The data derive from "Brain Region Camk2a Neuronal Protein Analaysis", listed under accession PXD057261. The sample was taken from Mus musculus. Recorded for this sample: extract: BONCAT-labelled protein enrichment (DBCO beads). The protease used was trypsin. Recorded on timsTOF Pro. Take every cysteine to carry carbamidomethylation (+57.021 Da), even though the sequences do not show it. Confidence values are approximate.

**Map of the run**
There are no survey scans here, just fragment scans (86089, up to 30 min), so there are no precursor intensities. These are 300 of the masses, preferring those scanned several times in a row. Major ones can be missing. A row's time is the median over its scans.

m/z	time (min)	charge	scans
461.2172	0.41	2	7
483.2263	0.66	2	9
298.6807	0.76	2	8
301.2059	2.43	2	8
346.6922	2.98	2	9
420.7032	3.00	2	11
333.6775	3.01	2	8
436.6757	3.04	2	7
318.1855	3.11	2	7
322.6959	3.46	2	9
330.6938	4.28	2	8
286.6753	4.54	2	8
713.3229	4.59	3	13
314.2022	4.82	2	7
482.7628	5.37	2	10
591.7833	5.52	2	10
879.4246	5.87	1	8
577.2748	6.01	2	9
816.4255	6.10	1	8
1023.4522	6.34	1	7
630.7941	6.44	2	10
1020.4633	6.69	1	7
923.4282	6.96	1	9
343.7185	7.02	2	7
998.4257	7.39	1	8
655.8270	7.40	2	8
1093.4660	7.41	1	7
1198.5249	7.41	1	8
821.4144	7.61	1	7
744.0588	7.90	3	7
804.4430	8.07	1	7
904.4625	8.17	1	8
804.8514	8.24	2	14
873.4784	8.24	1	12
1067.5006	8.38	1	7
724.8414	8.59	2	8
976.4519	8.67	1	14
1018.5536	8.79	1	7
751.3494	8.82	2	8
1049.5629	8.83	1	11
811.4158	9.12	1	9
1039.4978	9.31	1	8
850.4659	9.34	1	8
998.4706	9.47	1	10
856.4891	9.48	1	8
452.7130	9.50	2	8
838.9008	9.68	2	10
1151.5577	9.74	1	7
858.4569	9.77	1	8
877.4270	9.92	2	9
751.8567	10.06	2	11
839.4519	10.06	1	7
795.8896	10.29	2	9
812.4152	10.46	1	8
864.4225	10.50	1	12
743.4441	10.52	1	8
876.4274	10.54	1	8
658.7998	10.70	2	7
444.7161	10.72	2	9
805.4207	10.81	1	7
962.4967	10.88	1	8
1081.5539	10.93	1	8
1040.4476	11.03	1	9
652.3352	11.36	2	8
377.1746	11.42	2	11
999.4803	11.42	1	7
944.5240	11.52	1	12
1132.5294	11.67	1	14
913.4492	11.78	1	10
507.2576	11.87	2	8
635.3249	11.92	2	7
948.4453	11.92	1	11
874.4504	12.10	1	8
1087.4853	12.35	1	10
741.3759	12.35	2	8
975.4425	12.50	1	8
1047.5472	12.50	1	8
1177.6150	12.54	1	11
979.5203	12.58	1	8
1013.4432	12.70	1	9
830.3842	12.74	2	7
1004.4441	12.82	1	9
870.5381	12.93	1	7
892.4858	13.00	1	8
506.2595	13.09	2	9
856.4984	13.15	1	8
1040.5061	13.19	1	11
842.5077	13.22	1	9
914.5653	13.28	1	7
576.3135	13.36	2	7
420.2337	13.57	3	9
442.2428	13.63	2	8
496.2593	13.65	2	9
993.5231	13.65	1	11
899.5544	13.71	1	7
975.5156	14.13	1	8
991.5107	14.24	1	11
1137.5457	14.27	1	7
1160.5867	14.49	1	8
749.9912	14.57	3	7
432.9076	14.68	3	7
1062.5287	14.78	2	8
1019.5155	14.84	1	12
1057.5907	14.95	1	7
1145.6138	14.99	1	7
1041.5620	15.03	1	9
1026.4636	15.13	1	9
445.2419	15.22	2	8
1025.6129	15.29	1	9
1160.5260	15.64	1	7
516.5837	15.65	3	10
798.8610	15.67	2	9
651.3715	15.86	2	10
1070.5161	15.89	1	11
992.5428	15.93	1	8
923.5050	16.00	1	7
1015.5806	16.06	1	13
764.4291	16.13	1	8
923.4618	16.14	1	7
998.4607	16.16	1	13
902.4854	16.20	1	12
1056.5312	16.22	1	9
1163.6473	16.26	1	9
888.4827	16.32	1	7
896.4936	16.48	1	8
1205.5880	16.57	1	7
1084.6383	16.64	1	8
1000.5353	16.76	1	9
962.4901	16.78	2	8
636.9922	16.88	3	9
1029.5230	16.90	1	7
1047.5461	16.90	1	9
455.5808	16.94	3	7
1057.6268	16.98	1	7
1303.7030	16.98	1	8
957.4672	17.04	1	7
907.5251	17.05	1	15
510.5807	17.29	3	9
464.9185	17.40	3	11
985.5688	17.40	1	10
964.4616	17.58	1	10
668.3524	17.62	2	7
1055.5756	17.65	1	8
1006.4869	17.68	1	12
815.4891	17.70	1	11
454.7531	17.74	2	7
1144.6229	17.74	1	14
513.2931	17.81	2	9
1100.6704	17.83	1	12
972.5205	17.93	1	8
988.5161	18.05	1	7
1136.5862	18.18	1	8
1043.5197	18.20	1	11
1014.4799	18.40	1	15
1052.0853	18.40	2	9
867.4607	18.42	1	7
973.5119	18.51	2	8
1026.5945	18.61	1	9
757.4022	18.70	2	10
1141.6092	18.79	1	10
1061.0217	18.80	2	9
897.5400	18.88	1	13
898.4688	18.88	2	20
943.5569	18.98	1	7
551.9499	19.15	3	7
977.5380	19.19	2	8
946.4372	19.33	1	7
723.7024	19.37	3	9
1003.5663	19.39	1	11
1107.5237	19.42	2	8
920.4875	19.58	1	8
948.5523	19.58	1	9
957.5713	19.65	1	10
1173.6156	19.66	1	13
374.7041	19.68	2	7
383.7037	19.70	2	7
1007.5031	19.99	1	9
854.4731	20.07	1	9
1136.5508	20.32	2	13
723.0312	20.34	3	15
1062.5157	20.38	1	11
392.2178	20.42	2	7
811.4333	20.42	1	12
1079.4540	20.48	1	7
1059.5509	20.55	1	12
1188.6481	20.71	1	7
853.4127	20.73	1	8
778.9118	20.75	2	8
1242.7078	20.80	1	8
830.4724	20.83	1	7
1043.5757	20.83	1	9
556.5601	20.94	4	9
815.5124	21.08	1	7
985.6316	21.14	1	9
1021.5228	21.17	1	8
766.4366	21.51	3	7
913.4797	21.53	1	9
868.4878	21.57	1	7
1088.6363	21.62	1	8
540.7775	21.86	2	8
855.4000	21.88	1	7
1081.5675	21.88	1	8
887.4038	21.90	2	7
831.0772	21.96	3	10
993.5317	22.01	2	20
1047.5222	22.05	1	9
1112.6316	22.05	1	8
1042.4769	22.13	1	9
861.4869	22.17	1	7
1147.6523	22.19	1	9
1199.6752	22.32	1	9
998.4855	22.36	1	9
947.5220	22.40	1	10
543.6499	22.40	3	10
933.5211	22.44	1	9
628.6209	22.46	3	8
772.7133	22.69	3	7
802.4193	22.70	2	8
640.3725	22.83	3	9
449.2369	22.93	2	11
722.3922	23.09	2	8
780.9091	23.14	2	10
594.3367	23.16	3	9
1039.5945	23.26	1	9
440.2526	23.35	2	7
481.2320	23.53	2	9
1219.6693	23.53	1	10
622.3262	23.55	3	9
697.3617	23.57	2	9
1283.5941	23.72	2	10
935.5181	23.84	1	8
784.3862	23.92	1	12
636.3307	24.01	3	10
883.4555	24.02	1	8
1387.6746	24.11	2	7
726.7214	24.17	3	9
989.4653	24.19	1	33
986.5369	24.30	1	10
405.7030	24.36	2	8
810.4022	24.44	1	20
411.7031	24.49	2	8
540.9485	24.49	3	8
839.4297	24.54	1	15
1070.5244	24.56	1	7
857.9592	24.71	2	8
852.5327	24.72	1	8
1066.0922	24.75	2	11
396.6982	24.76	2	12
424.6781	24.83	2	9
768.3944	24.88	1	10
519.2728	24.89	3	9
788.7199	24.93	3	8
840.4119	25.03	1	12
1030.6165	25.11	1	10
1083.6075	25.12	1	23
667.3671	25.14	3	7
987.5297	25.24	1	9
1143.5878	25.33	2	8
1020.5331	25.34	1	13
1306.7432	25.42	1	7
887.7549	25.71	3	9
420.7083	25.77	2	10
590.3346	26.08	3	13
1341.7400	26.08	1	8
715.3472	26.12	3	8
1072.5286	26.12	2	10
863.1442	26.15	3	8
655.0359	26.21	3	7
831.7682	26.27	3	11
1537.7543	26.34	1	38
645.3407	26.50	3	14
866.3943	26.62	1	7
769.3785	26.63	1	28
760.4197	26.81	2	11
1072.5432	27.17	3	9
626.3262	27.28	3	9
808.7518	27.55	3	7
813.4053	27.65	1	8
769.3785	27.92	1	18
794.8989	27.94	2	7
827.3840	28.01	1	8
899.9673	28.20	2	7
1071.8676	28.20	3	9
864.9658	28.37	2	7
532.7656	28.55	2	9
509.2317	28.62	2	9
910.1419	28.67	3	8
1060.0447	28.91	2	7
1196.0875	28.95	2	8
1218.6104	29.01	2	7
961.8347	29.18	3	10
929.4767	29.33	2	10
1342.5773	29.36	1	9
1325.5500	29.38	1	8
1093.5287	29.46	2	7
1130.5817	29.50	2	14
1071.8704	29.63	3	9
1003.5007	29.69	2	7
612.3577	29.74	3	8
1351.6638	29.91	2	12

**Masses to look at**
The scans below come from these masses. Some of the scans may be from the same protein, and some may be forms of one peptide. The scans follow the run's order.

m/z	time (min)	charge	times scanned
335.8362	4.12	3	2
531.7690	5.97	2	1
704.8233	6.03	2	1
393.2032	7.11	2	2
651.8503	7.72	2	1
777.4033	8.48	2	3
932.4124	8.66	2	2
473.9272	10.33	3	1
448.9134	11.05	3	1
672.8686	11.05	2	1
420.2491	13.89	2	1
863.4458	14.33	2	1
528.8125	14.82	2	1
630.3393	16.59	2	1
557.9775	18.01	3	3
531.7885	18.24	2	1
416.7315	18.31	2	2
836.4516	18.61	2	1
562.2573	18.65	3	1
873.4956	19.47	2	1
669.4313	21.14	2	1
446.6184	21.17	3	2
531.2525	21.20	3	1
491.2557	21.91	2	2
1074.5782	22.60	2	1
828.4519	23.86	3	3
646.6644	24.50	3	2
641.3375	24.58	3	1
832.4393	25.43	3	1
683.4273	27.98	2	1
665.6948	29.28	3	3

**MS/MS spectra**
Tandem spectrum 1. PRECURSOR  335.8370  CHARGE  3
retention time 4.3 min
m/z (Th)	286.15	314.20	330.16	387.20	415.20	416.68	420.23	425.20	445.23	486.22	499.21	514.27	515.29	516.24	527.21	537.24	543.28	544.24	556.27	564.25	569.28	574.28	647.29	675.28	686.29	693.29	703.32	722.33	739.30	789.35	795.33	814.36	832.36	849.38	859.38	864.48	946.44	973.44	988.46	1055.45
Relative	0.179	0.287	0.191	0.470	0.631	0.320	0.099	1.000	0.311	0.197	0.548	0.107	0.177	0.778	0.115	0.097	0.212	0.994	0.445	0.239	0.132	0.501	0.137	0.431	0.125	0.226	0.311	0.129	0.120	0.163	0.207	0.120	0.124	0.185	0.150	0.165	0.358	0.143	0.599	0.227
Assigned peaks: 849.38 is y6; 425.20 is y6++; 286.15 is b2; 415.20 is b3; 544.24 is b4; 675.28 is b5; 314.20 is y2-NH3; 445.23 is y3-NH3; 574.28 is y4-NH3; 703.32 is y5-NH3; 832.36 is y6-NH3; 416.68 is y6-NH3++; 527.21 is b4-NH3; 814.36 is b6-NH3; 387.20 is a3; 516.24 is a4; 330.16 is p-NH3+++
Top candidate: REEEMRR
Estimated confidence: firm, 99%
Source protein: Non-POU domain-containing octamer-binding protein (Nono, Q99K48)

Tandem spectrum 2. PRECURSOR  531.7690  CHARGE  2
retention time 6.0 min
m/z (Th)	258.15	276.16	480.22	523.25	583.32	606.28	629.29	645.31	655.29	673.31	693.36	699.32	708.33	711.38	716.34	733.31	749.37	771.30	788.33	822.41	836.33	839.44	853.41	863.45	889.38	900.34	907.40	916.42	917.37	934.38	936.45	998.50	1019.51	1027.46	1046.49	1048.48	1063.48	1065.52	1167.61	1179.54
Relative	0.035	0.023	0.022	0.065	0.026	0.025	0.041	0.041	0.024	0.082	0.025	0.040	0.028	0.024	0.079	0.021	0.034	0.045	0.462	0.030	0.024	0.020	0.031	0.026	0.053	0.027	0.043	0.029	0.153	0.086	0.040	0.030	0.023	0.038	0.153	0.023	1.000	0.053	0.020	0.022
Assigned peaks: 583.32 is y5; 711.38 is y6; 839.44 is y7; 480.22 is b5; 708.33 is b7; 916.42 is b9; 693.36 is y6-H2O; 822.41 is y7-NH3; 523.25 is p-NH3++
Top candidate: GS(-h2o)PQQIDHAK
Estimated confidence: tentative, 40%
Lower-ranked matches: something else (tentative, 60%)
Source protein: Far upstream element-binding protein 2 (Khsrp, Q3U0V1), if the peptide is right

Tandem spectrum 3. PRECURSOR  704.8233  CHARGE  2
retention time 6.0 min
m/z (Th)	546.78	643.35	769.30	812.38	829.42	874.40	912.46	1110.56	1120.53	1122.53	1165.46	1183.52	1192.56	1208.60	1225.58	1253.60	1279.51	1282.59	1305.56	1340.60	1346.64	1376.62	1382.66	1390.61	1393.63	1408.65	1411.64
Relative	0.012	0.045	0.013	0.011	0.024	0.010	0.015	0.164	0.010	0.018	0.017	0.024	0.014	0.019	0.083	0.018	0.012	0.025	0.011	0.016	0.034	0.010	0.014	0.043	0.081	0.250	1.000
Assigned peaks: 1192.56 is y10; 874.40 is b8; 1408.65 is p
Top candidate: ESATQDNKDICK
Estimated confidence: tentative, 60%
Lower-ranked matches: something else (tentative, 40%)
Source protein: E3 SUMO-protein ligase RanBP2 (Ranbp2, Q9ERU9), if the peptide is right

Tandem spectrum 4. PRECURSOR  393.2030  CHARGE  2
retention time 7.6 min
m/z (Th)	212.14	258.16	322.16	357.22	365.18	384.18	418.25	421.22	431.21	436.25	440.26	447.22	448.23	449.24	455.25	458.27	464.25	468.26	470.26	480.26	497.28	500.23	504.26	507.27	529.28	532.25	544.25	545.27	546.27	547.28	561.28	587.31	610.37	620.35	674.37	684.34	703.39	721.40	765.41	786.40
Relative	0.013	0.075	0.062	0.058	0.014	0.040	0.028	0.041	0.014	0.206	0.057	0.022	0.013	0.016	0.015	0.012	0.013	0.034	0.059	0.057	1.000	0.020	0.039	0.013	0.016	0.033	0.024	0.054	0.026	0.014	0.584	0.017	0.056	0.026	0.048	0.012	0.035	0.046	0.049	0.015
Assigned peaks: no ion series assigned
Top candidate: no confident match

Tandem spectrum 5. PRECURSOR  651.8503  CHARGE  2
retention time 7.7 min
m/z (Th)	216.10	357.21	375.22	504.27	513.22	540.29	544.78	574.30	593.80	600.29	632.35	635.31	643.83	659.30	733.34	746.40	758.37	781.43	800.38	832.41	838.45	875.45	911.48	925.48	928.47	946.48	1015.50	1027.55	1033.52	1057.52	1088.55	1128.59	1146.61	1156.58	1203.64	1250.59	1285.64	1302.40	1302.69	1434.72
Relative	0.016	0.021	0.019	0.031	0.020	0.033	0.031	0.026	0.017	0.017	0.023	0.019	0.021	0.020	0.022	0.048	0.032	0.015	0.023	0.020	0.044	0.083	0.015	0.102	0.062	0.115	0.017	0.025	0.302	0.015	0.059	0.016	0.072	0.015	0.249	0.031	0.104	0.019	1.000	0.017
Assigned peaks: 375.22 is y3; 504.27 is y4; 632.35 is y5; 746.40 is y6; 875.45 is y7; 946.48 is y8; 1033.52 is y9; 1146.61 is y10; 1203.64 is y11; 357.21 is b4; 928.47 is b9; 1027.55 is b10; 1156.58 is b11; 1015.50 is y9-H2O; 1128.59 is y10-H2O; 593.80 is y11-NH3++; 781.43 is b8-H2O; 1302.69 is p
Top candidate: VGISAENKEVEK
Estimated confidence: firm, 99%
Source protein: PSME3-interacting protein (Psme3ip1, Q91WE2)

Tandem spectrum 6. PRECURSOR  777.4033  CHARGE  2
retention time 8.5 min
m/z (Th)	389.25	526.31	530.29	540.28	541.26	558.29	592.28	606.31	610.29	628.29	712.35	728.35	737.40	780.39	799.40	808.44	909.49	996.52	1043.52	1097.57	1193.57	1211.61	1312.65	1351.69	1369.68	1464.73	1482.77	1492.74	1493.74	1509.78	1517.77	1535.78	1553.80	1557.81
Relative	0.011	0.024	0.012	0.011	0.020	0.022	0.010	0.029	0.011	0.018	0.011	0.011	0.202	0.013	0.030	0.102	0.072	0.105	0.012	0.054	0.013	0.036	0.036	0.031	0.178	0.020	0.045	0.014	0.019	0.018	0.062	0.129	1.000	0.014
Assigned peaks: 389.25 is y3; 526.31 is y4; 737.40 is y6; 808.44 is y7; 909.49 is y8; 996.52 is y9; 1097.57 is y10; 1211.61 is y11; 606.31 is y11++; 1312.65 is y12; 1369.68 is y13; 1482.77 is y14; 558.29 is b6; 540.28 is b6-H2O; 541.26 is b6-NH3; 628.29 is b7-NH3; 728.35 is b8-H2O; 799.40 is b9-H2O; 530.29 is a6; 1553.80 is p
Top candidate: ALGTNTSTAPNHTLR
Estimated confidence: firm, 99%
Source protein: E3 SUMO-protein ligase RanBP2 (Ranbp2, Q9ERU9)

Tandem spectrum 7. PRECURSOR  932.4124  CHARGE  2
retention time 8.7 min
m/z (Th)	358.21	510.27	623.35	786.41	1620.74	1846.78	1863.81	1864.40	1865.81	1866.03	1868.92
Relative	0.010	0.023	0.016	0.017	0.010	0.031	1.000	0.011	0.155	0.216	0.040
Assigned peaks: 358.21 is y3; 1620.74 is y14; 1863.81 is p
Top candidate: NEASATHCIACQYPNK
Estimated confidence: tentative, 60%
Lower-ranked matches: something else (tentative, 40%)
Source protein: E3 SUMO-protein ligase RanBP2 (Ranbp2, Q9ERU9), if the peptide is right

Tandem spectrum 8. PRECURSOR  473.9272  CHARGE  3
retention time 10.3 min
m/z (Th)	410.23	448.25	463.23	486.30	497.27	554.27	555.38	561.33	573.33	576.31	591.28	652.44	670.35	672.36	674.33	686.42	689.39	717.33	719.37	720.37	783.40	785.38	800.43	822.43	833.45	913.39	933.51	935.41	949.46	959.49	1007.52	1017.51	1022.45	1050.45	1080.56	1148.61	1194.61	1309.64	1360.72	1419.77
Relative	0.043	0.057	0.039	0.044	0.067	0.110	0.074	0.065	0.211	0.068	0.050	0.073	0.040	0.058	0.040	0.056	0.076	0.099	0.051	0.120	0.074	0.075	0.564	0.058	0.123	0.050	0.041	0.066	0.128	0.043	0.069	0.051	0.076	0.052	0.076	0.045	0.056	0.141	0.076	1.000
Assigned peaks: 486.30 is y4; 573.33 is y5; 686.42 is y6; 1148.61 is b9; 554.27 is b4-NH3; 717.33 is b5-NH3; 1017.51 is b8-H2O; 1419.77 is p
Top candidate: RREEYISTLPR
Estimated confidence: good, 90%
Source protein: Rho GTPase-activating protein 5 (Arhgap5, P97393)

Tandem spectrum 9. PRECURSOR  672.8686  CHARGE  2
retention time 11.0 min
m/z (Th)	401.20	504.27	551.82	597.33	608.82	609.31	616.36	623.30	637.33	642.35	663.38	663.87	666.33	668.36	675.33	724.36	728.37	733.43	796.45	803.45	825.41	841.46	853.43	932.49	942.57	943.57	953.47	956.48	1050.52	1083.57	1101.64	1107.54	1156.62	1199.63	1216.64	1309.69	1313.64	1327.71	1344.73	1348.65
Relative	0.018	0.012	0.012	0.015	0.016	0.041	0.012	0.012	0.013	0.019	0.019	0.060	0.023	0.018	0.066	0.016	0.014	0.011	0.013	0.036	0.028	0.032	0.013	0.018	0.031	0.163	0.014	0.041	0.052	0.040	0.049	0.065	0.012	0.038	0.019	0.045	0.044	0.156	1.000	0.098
Assigned peaks: 803.45 is y6; 932.49 is y7; 1216.64 is y10; 608.82 is y10++; 728.37 is b6; 841.46 is b7; 956.48 is b8; 663.87 is p-H2O++; 1344.73 is p
Top candidate: KGNLEWLDKNK
Estimated confidence: good, 90%
Source protein: Vacuolar protein-sorting-associated protein 25 (Vps25, Q9CQ80)

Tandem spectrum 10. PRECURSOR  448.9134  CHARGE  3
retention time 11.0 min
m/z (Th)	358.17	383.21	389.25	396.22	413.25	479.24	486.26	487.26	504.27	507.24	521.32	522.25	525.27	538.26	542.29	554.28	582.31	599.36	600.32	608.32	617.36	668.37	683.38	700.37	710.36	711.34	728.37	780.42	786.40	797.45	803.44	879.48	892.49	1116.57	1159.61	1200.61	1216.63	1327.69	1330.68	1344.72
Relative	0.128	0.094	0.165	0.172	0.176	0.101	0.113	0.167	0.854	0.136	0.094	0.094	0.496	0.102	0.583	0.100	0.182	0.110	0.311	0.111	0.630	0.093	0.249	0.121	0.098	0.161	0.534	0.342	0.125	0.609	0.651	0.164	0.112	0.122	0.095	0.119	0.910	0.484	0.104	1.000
Same neutral mass as scan 9, in a different charge state and at about the same time. Shared peaks include scan 9's b6, y6 and y10.
Assigned peaks: 389.25 is y3; 504.27 is y4; 617.36 is y5; 803.44 is y6; 1159.61 is y9; 1216.63 is y10; 413.25 is b4; 542.29 is b5; 728.37 is b6; 486.26 is y4-H2O; 487.26 is y4-NH3; 599.36 is y5-H2O; 396.22 is b4-NH3; 525.27 is b5-NH3; 710.36 is b6-H2O; 711.34 is b6-NH3; 700.37 is a6; 1344.72 is p
Top candidate: KGNLEWLDKNK
Estimated confidence: firm, 99%
Source protein: Vacuolar protein-sorting-associated protein 25 (Vps25, Q9CQ80)

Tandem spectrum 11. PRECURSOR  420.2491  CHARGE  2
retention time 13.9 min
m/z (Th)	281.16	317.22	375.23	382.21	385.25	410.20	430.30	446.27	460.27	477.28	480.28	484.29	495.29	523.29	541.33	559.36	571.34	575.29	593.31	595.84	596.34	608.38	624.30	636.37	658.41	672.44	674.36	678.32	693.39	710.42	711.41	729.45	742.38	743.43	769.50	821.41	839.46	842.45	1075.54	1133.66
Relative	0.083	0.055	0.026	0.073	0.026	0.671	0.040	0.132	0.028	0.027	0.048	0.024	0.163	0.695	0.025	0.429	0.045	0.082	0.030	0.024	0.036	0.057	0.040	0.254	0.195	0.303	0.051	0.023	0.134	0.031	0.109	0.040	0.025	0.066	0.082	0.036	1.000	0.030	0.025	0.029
Assigned peaks: no ion series assigned
Top candidate: none found

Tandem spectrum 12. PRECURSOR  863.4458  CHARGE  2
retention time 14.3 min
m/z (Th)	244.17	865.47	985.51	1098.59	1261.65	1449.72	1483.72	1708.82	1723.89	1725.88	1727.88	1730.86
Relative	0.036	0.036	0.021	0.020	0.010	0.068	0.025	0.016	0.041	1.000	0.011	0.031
Assigned peaks: 244.17 is y2; 985.51 is y8; 1098.59 is y9; 1261.65 is y10; 1449.72 is y12; 1725.88 is p
Top candidate: YISTYINVQERDPK
Estimated confidence: good, 90%
Source protein: E3 SUMO-protein ligase RanBP2 (Ranbp2, Q9ERU9)

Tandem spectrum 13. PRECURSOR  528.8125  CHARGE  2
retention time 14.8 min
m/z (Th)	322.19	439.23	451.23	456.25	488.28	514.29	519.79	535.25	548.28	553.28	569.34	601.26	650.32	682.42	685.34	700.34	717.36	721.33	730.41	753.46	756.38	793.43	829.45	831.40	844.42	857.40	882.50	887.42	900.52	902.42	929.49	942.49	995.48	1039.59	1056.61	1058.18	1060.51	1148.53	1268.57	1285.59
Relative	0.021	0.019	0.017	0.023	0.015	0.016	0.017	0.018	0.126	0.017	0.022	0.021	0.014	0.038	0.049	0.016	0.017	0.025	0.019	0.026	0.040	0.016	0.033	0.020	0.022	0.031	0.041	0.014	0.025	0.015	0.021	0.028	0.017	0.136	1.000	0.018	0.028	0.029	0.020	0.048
Assigned peaks: 488.28 is y4; 730.41 is y6; 900.52 is y8; 456.25 is b4; 569.34 is b5; 682.42 is b6; 753.46 is b7; 882.50 is b8; 439.23 is b4-NH3; 1056.61 is p
Top candidate: RGLEILAER
Estimated confidence: good, 90%
Source protein: NEDD8 ultimate buster 1 (Nub1, P54729)
Apparently also in the isolation window: TSIHNFMAHPEFR/3 at m/z 529.59, with 322.19 is y2; 451.23 is y3; 548.28 is y4; 553.28 is b5; 685.34 is y5; 700.34 is b6; 756.38 is y6; 887.42 is y7; 902.42 is b8; 1148.53 is y9; 1285.59 is y10

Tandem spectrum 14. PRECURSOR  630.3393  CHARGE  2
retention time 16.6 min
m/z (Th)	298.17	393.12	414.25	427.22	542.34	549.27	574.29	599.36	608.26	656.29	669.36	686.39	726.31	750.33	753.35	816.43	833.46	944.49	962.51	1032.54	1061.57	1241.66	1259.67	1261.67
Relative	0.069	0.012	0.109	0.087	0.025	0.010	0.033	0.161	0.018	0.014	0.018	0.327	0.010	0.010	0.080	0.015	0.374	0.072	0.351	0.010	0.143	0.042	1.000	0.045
Assigned peaks: 414.25 is y4; 542.34 is y5; 599.36 is y6; 686.39 is y7; 833.46 is y8; 962.51 is y9; 1061.57 is y10; 298.17 is b3; 427.22 is b4; 574.29 is b5; 669.36 is y7-NH3; 816.43 is y8-NH3; 944.49 is y9-H2O; 1259.67 is p
Top candidate: (fo)-GIVEFSGKPAAR
Estimated confidence: good, 85%
Lower-ranked matches: something else (speculative, 15%)
Source protein: Non-POU domain-containing octamer-binding protein (Nono, Q99K48)

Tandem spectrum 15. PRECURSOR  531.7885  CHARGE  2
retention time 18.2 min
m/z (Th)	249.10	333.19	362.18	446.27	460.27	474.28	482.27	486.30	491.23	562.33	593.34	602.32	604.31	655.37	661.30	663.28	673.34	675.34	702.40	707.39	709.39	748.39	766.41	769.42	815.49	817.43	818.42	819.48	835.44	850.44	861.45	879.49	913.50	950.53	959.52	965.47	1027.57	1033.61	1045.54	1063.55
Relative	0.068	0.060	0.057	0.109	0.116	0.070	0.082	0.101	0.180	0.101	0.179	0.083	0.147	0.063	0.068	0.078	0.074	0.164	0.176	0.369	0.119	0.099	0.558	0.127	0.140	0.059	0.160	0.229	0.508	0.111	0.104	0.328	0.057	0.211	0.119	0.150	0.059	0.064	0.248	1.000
Assigned peaks: 333.19 is y3; 446.27 is y4; 593.34 is y5; 707.39 is y6; 835.44 is y7; 817.43 is y7-H2O; 818.42 is y7-NH3
Top candidate: NLQNFITGR
Estimated confidence: firm, 99%
Source protein: Connector enhancer of kinase suppressor of ras 2 (Cnksr2, Q80YA9)

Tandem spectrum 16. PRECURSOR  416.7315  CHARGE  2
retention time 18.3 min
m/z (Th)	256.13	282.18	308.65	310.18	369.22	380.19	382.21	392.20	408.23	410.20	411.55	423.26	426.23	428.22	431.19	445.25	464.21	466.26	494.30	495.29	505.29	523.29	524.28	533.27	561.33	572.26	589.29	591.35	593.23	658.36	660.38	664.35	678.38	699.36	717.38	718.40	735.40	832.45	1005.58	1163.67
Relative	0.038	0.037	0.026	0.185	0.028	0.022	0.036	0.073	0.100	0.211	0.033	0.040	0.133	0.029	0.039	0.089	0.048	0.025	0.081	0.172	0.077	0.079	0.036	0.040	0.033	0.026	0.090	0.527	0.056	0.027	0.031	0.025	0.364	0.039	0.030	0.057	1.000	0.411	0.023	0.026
Assigned peaks: 310.18 is y2; 423.26 is y3; 494.30 is y4; 591.35 is y5; 678.38 is y6; 735.40 is y7; 410.20 is b5; 523.29 is b6; 382.21 is a5; 495.29 is a6; 832.45 is p; 282.18 is int PAI; 445.25 is int PAIY
Top candidate: PGSPAIYK
Estimated confidence: firm, 99%
Source protein: E3 SUMO-protein ligase RanBP2 (Ranbp2, Q9ERU9)

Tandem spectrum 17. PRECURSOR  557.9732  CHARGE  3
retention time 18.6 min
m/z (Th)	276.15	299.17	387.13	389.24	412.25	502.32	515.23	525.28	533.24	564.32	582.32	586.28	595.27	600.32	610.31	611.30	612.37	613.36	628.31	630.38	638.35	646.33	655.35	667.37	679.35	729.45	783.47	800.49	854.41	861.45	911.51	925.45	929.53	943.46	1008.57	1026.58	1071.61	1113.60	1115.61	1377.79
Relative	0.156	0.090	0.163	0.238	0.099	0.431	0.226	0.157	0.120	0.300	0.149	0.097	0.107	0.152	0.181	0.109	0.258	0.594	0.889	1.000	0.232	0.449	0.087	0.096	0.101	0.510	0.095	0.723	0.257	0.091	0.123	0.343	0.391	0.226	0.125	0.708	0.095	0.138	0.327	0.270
Assigned peaks: 276.15 is y2; 389.24 is y3; 502.32 is y4; 630.38 is y5; 729.45 is y6; 800.49 is y7; 929.53 is y8; 1026.58 is y9; 533.24 is b4; 646.33 is b5; 943.46 is b8; 612.37 is y5-H2O; 613.36 is y5-NH3; 783.47 is y7-NH3; 911.51 is y8-H2O; 1008.57 is y9-H2O; 387.13 is b3-H2O; 515.23 is b4-H2O; 582.32 is b5-CH4SO; 628.31 is b5-H2O; 854.41 is b7-H2O; 925.45 is b8-H2O; 299.17 is int AVQ; 638.35 is int PEAVQL
Top candidate: EM(ox)QKLPEAVQLIEK
Estimated confidence: firm, 99%
Source protein: Gamma-soluble NSF attachment protein (Napg, Q9CWZ7)

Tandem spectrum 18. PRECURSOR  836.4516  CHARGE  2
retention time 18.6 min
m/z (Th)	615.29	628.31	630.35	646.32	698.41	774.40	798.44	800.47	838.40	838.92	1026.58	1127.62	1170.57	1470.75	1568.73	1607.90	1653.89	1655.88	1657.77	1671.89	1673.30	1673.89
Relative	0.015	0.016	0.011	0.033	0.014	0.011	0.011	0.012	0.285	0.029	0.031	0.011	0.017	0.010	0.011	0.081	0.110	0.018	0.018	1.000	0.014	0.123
Assigned peaks: 1026.58 is y9; 698.41 is y12++; 646.32 is b5; 1170.57 is b10; 628.31 is b5-H2O
Top candidate: EM(ox)QKLPEAVQLIEK
Estimated confidence: tentative, 60%
Lower-ranked matches: something else (tentative, 40%)
Source protein: Gamma-soluble NSF attachment protein (Napg, Q9CWZ7), if the peptide is right

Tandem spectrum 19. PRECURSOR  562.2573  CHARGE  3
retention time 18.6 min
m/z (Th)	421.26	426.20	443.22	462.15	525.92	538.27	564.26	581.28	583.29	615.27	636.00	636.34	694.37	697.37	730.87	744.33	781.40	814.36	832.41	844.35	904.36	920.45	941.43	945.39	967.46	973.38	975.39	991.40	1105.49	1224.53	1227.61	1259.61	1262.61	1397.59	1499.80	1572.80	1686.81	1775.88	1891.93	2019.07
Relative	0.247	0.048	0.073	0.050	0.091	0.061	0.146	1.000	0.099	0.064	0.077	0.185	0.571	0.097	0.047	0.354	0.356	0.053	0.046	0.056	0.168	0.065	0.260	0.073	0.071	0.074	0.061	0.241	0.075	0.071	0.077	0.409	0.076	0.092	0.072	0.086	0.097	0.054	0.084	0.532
Assigned peaks: 421.26 is y3; 581.28 is y4; 694.37 is y5; 781.40 is y6; 941.43 is y7; 443.22 is b4; 744.33 is b6; 904.36 is b7; 564.26 is y4-NH3; 1224.53 is y9-H2O; 426.20 is b4-NH3; 973.38 is b8-H2O
Top candidate: KEGQWDCSLCFVR
Estimated confidence: firm, 99%
Source protein: E3 SUMO-protein ligase RanBP2 (Ranbp2, Q9ERU9)

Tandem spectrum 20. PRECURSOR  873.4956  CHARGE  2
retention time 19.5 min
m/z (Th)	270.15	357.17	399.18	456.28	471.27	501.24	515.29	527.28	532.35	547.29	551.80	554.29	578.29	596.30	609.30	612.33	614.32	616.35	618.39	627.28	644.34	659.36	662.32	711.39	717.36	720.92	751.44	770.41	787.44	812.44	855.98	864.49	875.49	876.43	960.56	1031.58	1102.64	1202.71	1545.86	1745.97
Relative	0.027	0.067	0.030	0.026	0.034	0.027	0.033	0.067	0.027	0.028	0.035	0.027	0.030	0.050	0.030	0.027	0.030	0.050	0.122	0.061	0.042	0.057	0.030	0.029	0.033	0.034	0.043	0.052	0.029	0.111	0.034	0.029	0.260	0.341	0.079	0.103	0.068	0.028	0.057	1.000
Assigned peaks: 618.39 is y5; 960.56 is y9; 1031.58 is y10; 1102.64 is y11; 1545.86 is y16; 720.92 is y15-H2O++; 270.15 is b3-H2O; 357.17 is b4-H2O; 527.28 is b6-H2O; 864.49 is p-H2O++; 1745.97 is p
Top candidate: TVSSLGVAADGVAPVFKK
Estimated confidence: good, 90%
Source protein: WW domain-binding protein 4 (Wbp4, Q61048)

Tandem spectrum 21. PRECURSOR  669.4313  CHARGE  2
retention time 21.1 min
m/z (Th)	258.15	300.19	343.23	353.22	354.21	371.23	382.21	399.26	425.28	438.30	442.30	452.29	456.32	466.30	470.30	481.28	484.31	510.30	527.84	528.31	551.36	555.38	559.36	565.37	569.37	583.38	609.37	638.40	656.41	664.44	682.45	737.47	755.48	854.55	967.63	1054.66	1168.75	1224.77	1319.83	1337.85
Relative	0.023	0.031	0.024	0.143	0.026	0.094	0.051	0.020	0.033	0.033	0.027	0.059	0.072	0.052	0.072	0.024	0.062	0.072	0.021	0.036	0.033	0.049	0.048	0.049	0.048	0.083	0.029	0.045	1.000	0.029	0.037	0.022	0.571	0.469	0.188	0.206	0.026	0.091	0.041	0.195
Assigned peaks: 559.36 is y6; 656.41 is y7; 755.48 is y8; 854.55 is y9; 967.63 is y10; 1054.66 is y11; 527.84 is y11++; 1224.77 is y13; 371.23 is b4; 484.31 is b5; 583.38 is b6; 682.45 is b7; 353.22 is b4-H2O; 466.30 is b5-H2O; 565.37 is b6-H2O; 664.44 is b7-H2O; 343.23 is a4; 456.32 is a5; 555.38 is a6; 1337.85 is p; 258.15 is int GLS; 300.19 is int SLV; 382.21 is int PGGGI; 399.26 is int SLVV; 510.30 is int PGGGIK
Top candidate: LGLSLVVPGGGIKK
Estimated confidence: firm, 99%
Source protein: Gamma-soluble NSF attachment protein (Napg, Q9CWZ7)

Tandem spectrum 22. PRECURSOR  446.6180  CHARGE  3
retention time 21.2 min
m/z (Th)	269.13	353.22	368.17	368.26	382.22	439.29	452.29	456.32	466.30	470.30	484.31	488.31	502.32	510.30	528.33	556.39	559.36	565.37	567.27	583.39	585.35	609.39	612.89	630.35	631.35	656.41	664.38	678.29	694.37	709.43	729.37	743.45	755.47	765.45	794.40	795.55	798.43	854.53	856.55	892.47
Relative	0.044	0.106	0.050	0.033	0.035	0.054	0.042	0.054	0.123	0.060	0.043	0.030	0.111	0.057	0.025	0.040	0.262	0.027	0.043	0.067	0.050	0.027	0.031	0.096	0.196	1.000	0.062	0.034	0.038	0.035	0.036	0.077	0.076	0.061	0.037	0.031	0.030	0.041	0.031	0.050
Same neutral mass as scan 21, at another charge and at about the same time. Shared peaks include that scan's b5, b6, y6, y7, y8 and y9.
Assigned peaks: 559.36 is y6; 656.41 is y7; 755.47 is y8; 854.53 is y9; 612.89 is y13++; 484.31 is b5; 583.39 is b6; 353.22 is b4-H2O; 466.30 is b5-H2O; 565.37 is b6-H2O; 456.32 is a5; 510.30 is int PGGGIK
Top candidate: LGLSLVVPGGGIKK
Estimated confidence: good, 90%
Source protein: Gamma-soluble NSF attachment protein (Napg, Q9CWZ7)

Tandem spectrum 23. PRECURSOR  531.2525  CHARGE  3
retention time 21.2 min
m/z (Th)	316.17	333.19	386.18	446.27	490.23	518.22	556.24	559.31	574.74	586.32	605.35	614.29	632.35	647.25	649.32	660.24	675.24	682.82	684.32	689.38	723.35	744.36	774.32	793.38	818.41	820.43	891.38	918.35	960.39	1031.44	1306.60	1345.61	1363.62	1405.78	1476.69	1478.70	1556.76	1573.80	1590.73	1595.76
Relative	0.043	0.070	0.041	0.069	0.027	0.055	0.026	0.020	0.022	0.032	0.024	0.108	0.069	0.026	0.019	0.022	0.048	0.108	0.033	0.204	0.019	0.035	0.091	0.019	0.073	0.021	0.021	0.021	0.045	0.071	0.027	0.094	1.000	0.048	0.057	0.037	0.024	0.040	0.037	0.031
Assigned peaks: 333.19 is y2; 446.27 is y3; 632.35 is y4; 689.38 is y5; 818.41 is y6; 1306.60 is y10; 1363.62 is y11; 1476.69 is y12; 614.29 is b6; 774.32 is b7; 960.39 is b9; 316.17 is y2-NH3; 1345.61 is y11-H2O; 386.18 is int GRGD
Top candidate: DLGRGDCEGWLWK
Estimated confidence: firm, 99%
Source protein: Connector enhancer of kinase suppressor of ras 2 (Cnksr2, Q80YA9)

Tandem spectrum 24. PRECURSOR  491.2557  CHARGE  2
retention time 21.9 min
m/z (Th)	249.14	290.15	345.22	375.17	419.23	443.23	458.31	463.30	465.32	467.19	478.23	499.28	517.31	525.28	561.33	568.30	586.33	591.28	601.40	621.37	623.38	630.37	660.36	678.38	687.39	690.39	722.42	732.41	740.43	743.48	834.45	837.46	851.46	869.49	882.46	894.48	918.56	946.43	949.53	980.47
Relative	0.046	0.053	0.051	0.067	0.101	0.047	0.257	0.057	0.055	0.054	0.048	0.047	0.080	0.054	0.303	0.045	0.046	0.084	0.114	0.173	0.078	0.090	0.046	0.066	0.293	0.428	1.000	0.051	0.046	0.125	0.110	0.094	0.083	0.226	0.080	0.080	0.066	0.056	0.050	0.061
Assigned peaks: 561.33 is y5; 690.39 is y6; 837.46 is y7; 419.23 is y7++; 894.48 is y8; 591.28 is b6
Top candidate: SGFEGLFPK
Estimated confidence: firm, 99%
Source protein: E3 SUMO-protein ligase RanBP2 (Ranbp2, Q9ERU9)

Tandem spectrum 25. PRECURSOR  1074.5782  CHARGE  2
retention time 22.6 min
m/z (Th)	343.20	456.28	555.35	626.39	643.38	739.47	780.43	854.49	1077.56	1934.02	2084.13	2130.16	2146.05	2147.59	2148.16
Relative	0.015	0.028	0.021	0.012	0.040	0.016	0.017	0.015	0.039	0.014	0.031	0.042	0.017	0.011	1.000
Assigned peaks: 643.38 is y6; 780.43 is y7; 1934.02 is y18; 343.20 is b3; 456.28 is b4; 555.35 is b5; 626.39 is b6; 739.47 is b7; 854.49 is b8; 2148.16 is p
Top candidate: TLQLVALDADTINHPAQLSK
Estimated confidence: good, 90%
Source protein: Voltage-dependent L-type calcium channel subunit beta-1 (Cacnb1, Q8R3Z5)

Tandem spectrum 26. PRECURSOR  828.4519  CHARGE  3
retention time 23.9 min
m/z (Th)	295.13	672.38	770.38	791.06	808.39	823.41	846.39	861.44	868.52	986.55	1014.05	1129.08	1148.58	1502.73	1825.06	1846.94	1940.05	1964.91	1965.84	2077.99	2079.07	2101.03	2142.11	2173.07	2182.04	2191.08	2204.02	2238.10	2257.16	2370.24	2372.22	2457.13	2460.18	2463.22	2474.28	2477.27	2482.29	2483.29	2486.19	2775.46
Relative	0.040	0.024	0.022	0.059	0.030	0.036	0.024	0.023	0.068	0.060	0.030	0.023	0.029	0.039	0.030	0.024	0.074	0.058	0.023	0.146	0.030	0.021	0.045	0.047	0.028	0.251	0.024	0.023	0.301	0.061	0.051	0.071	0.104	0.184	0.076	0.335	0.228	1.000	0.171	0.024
Assigned peaks: 672.38 is y6; 868.52 is y8; 1825.06 is y17; 1940.05 is y18; 1014.05 is y19++; 2142.11 is y20; 2257.16 is y21; 1129.08 is y21++; 2370.24 is y22; 1502.73 is b14
Top candidate: ILDDSDSNTSVVQKLPVPLESVK
Estimated confidence: good, 90%
Source protein: E3 SUMO-protein ligase RanBP2 (Ranbp2, Q9ERU9)

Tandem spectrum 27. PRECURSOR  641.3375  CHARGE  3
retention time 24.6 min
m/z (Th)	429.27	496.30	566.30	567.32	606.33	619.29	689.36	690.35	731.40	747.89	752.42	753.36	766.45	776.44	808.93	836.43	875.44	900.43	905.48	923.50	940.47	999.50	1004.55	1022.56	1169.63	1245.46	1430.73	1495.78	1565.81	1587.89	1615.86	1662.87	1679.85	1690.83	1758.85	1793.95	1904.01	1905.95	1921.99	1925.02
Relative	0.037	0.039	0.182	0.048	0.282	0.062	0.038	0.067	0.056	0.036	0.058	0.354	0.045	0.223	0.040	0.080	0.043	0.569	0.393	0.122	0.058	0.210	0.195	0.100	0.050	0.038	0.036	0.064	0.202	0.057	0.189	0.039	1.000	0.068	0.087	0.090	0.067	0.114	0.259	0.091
Assigned peaks: 606.33 is y5; 753.36 is y6; 900.43 is y7; 999.50 is y8; 747.89 is y12++; 1565.81 is y13; 1679.85 is y14; 923.50 is b8; 1022.56 is b9; 1169.63 is b10; 429.27 is y4-NH3; 689.36 is y6-CH4SO; 836.43 is y7-CH4SO; 1615.86 is y14-CH4SO; 566.30 is b5-H2O; 776.44 is b7-H2O; 905.48 is b8-H2O; 1004.55 is b9-H2O; 1758.85 is b15-NH3; 1921.99 is p
Top candidate: ELNARPLEVFM(ox)CSVLK
Estimated confidence: good, 90%
Source protein: Small COPII coat GTPase SAR1B (Sar1b, Q9CQC9)

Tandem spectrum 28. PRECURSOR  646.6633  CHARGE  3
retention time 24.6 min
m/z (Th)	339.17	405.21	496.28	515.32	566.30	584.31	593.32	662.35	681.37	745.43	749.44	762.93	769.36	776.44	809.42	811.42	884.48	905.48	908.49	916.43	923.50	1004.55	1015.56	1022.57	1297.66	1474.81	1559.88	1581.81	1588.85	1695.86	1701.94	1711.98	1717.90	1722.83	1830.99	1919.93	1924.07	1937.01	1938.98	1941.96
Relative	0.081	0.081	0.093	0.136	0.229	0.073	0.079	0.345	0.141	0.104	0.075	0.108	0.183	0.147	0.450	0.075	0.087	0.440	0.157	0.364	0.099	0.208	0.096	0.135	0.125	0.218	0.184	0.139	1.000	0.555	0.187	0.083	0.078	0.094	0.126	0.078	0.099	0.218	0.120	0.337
Assigned peaks: 769.36 is y6; 916.43 is y7; 1581.81 is y13; 1695.86 is y14; 584.31 is b5; 681.37 is b6; 923.50 is b8; 1022.57 is b9; 339.17 is b3-H2O; 566.30 is b5-H2O; 776.44 is b7-H2O; 905.48 is b8-H2O; 1004.55 is b9-H2O
Top candidate: ELNARPLEVFM(diox)CSVLK
Estimated confidence: tentative, 40%
Lower-ranked matches: something else (tentative, 60%)
Source protein: Small COPII coat GTPase SAR1B (Sar1b, Q9CQC9), if the peptide is right

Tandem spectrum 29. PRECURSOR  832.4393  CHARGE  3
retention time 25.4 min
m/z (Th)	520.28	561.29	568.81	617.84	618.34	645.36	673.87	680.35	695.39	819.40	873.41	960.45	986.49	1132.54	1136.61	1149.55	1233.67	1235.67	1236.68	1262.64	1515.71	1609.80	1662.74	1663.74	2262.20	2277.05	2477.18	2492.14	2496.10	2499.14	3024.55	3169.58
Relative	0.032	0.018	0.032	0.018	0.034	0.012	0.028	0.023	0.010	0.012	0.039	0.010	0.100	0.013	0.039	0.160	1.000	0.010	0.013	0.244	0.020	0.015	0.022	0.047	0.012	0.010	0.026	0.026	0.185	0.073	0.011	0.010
Assigned peaks: 645.36 is y5; 520.28 is y9++; 1136.61 is y10; 568.81 is y10++; 1233.67 is y11; 673.87 is y12++; 873.41 is b8; 986.49 is b9; 1149.55 is b10; 1262.64 is b11; 680.35 is b12++; 1132.54 is b10-NH3
Top candidate: RDSSALQDLYIPPPPAEPYIPR
Estimated confidence: good, 90%
Source protein: Connector enhancer of kinase suppressor of ras 2 (Cnksr2, Q80YA9)

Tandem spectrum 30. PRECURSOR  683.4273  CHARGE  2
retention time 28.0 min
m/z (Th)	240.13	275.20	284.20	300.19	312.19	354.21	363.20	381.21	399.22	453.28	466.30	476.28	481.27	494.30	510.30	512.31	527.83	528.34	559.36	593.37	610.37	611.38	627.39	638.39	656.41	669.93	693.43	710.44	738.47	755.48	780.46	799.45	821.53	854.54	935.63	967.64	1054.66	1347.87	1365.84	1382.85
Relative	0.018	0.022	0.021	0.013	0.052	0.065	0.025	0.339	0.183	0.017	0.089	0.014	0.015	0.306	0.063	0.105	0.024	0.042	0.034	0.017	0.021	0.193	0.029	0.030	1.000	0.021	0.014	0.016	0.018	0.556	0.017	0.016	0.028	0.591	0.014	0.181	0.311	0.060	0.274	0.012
Compared with scan 21, this peptide measures about 27.99 Da heavier. Recurring here: that scan's y6, y7, y8, y9, y10, y11 and y11++. Moved by the same mass: scan 21's b4 to 399.22, b5 to 512.31, b6 to 611.38, b7 to 710.44.
Assigned peaks: 275.20 is y2; 559.36 is y6; 656.41 is y7; 755.48 is y8; 854.54 is y9; 967.64 is y10; 1054.66 is y11; 527.83 is y11++; 312.19 is b3; 399.22 is b4; 512.31 is b5; 611.38 is b6; 710.44 is b7; 610.37 is b13++; 381.21 is b4-H2O; 494.30 is b5-H2O; 593.37 is b6-H2O; 284.20 is a3; 1365.84 is p; 300.19 is int SLV; 510.30 is int PGGGIK
Top candidate: (fo)-LGLSLVVPGGGIKK
Estimated confidence: fair, 80%
Lower-ranked matches: something else (speculative, 20%)
Source protein: Gamma-soluble NSF attachment protein (Napg, Q9CWZ7), if the peptide is right

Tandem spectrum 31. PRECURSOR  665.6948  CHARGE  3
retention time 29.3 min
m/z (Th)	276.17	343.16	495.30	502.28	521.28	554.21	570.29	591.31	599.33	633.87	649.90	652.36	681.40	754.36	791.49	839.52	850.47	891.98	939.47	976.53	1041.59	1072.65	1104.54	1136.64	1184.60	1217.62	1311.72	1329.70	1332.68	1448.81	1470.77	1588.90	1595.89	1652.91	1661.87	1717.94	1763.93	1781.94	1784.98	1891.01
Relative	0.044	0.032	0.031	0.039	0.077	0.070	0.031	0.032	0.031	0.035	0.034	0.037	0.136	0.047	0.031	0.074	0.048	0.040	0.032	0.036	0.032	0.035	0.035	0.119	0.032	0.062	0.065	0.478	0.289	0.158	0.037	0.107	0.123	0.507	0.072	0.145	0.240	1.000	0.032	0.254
Assigned peaks: 791.49 is y7; 1136.64 is y10; 681.40 is y12++; 1448.81 is y13; 1595.89 is y14; 1652.91 is y15; 1781.94 is y16; 343.16 is b3; 276.17 is y2-H2O; 1072.65 is y10-CH4SO; 1588.90 is y15-CH4SO; 1717.94 is y16-CH4SO; 1763.93 is y16-H2O; 939.47 is b9-NH3
Top candidate: NVEGFSPKPM(ox)TLLASLFK
Estimated confidence: good, 90%
Source protein: CCA tRNA nucleotidyltransferase 1, mitochondrial (Trnt1, Q8K1J6)

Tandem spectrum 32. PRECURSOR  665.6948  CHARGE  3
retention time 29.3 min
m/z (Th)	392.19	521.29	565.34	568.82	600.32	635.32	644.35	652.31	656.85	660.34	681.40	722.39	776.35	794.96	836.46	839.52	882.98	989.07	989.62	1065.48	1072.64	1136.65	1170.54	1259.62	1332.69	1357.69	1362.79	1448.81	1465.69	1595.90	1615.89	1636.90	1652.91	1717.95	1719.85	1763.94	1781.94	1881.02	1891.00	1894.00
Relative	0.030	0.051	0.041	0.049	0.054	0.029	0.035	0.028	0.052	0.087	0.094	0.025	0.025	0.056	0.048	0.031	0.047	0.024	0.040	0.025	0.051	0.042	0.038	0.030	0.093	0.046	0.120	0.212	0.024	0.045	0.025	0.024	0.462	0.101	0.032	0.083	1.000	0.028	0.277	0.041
Same precursor as scan 31 and at about the same time. Recurring here: scan 31's y10, y12++, y13, y14, y15 and y16.
Assigned peaks: 565.34 is y5; 1136.65 is y10; 568.82 is y10++; 681.40 is y12++; 1448.81 is y13; 1595.90 is y14; 1652.91 is y15; 1781.94 is y16; 1881.02 is y17; 1072.64 is y10-CH4SO; 1717.95 is y16-CH4SO; 1763.94 is y16-H2O; 882.98 is y16-NH3++
Top candidate: NVEGFSPKPM(ox)TLLASLFK
Estimated confidence: good, 90%
Source protein: CCA tRNA nucleotidyltransferase 1, mitochondrial (Trnt1, Q8K1J6)

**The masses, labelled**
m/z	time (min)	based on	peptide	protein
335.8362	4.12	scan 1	REEEMRR	Nono
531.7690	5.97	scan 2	GS(-h2o)PQQIDHAK (only a guess)	Khsrp, if the peptide is right
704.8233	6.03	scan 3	ESATQDNKDICK (uncertain)	Ranbp2, if the peptide is right
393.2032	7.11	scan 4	unknown	-
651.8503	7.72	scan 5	VGISAENKEVEK	Psme3ip1
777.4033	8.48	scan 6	ALGTNTSTAPNHTLR	Ranbp2
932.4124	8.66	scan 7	NEASATHCIACQYPNK (uncertain)	Ranbp2, if the peptide is right
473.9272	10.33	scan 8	RREEYISTLPR	Arhgap5
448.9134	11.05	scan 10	KGNLEWLDKNK	Vps25
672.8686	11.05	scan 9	KGNLEWLDKNK	Vps25
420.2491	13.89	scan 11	unknown	-
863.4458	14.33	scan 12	YISTYINVQERDPK	Ranbp2
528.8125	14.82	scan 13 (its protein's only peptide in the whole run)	RGLEILAER	Nub1 (rests on one peptide)
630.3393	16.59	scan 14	(fo)-GIVEFSGKPAAR	Nono
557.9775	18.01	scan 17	EM(ox)QKLPEAVQLIEK	Napg
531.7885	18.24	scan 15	NLQNFITGR	Cnksr2
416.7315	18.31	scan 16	PGSPAIYK	Ranbp2
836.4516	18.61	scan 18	EM(ox)QKLPEAVQLIEK (uncertain)	Napg, if the peptide is right
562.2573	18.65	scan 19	KEGQWDCSLCFVR	Ranbp2
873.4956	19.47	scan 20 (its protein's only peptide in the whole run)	TVSSLGVAADGVAPVFKK	Wbp4 (rests on one peptide)
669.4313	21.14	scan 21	LGLSLVVPGGGIKK	Napg
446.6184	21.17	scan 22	LGLSLVVPGGGIKK	Napg
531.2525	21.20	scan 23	DLGRGDCEGWLWK	Cnksr2
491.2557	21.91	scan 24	SGFEGLFPK	Ranbp2
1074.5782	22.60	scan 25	TLQLVALDADTINHPAQLSK	Cacnb1
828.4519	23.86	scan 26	ILDDSDSNTSVVQKLPVPLESVK	Ranbp2
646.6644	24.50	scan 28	ELNARPLEVFM(diox)CSVLK (only a guess)	Sar1b, if the peptide is right
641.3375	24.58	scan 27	ELNARPLEVFM(ox)CSVLK	Sar1b
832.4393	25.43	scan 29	RDSSALQDLYIPPPPAEPYIPR	Cnksr2
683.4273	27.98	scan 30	(fo)-LGLSLVVPGGGIKK (uncertain)	Napg, if the peptide is right
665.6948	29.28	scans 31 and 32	NVEGFSPKPM(ox)TLLASLFK	Trnt1

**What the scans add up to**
- Scans 1 and 14: 2 peptides of Non-POU domain-containing octamer-binding protein (Nono, Q99K48). These scans cover residues 193-204 and 353-359 of its 473 residues.
- Scans 6, 12, 16, 19, 24 and 26: 6 peptides of E3 SUMO-protein ligase RanBP2 (Ranbp2, Q9ERU9). These scans cover residues 48-61, 126-133, 721-743, 1301-1315, 1558-1570 and 1608-1616 of its 3053 residues. Scans 3 and 7 may belong here too.
- Scans 15, 23 and 29: 3 peptides of Connector enhancer of kinase suppressor of ras 2 (Cnksr2, Q80YA9). These scans cover residues 98-106, 343-364 and 567-579 of its 1032 residues.
- Scans 17, 21 and 22: 2 peptides of Gamma-soluble NSF attachment protein (Napg, Q9CWZ7). These scans cover residues 87-100 and 269-282 of its 312 residues. Scans 18 and 30 may belong here too.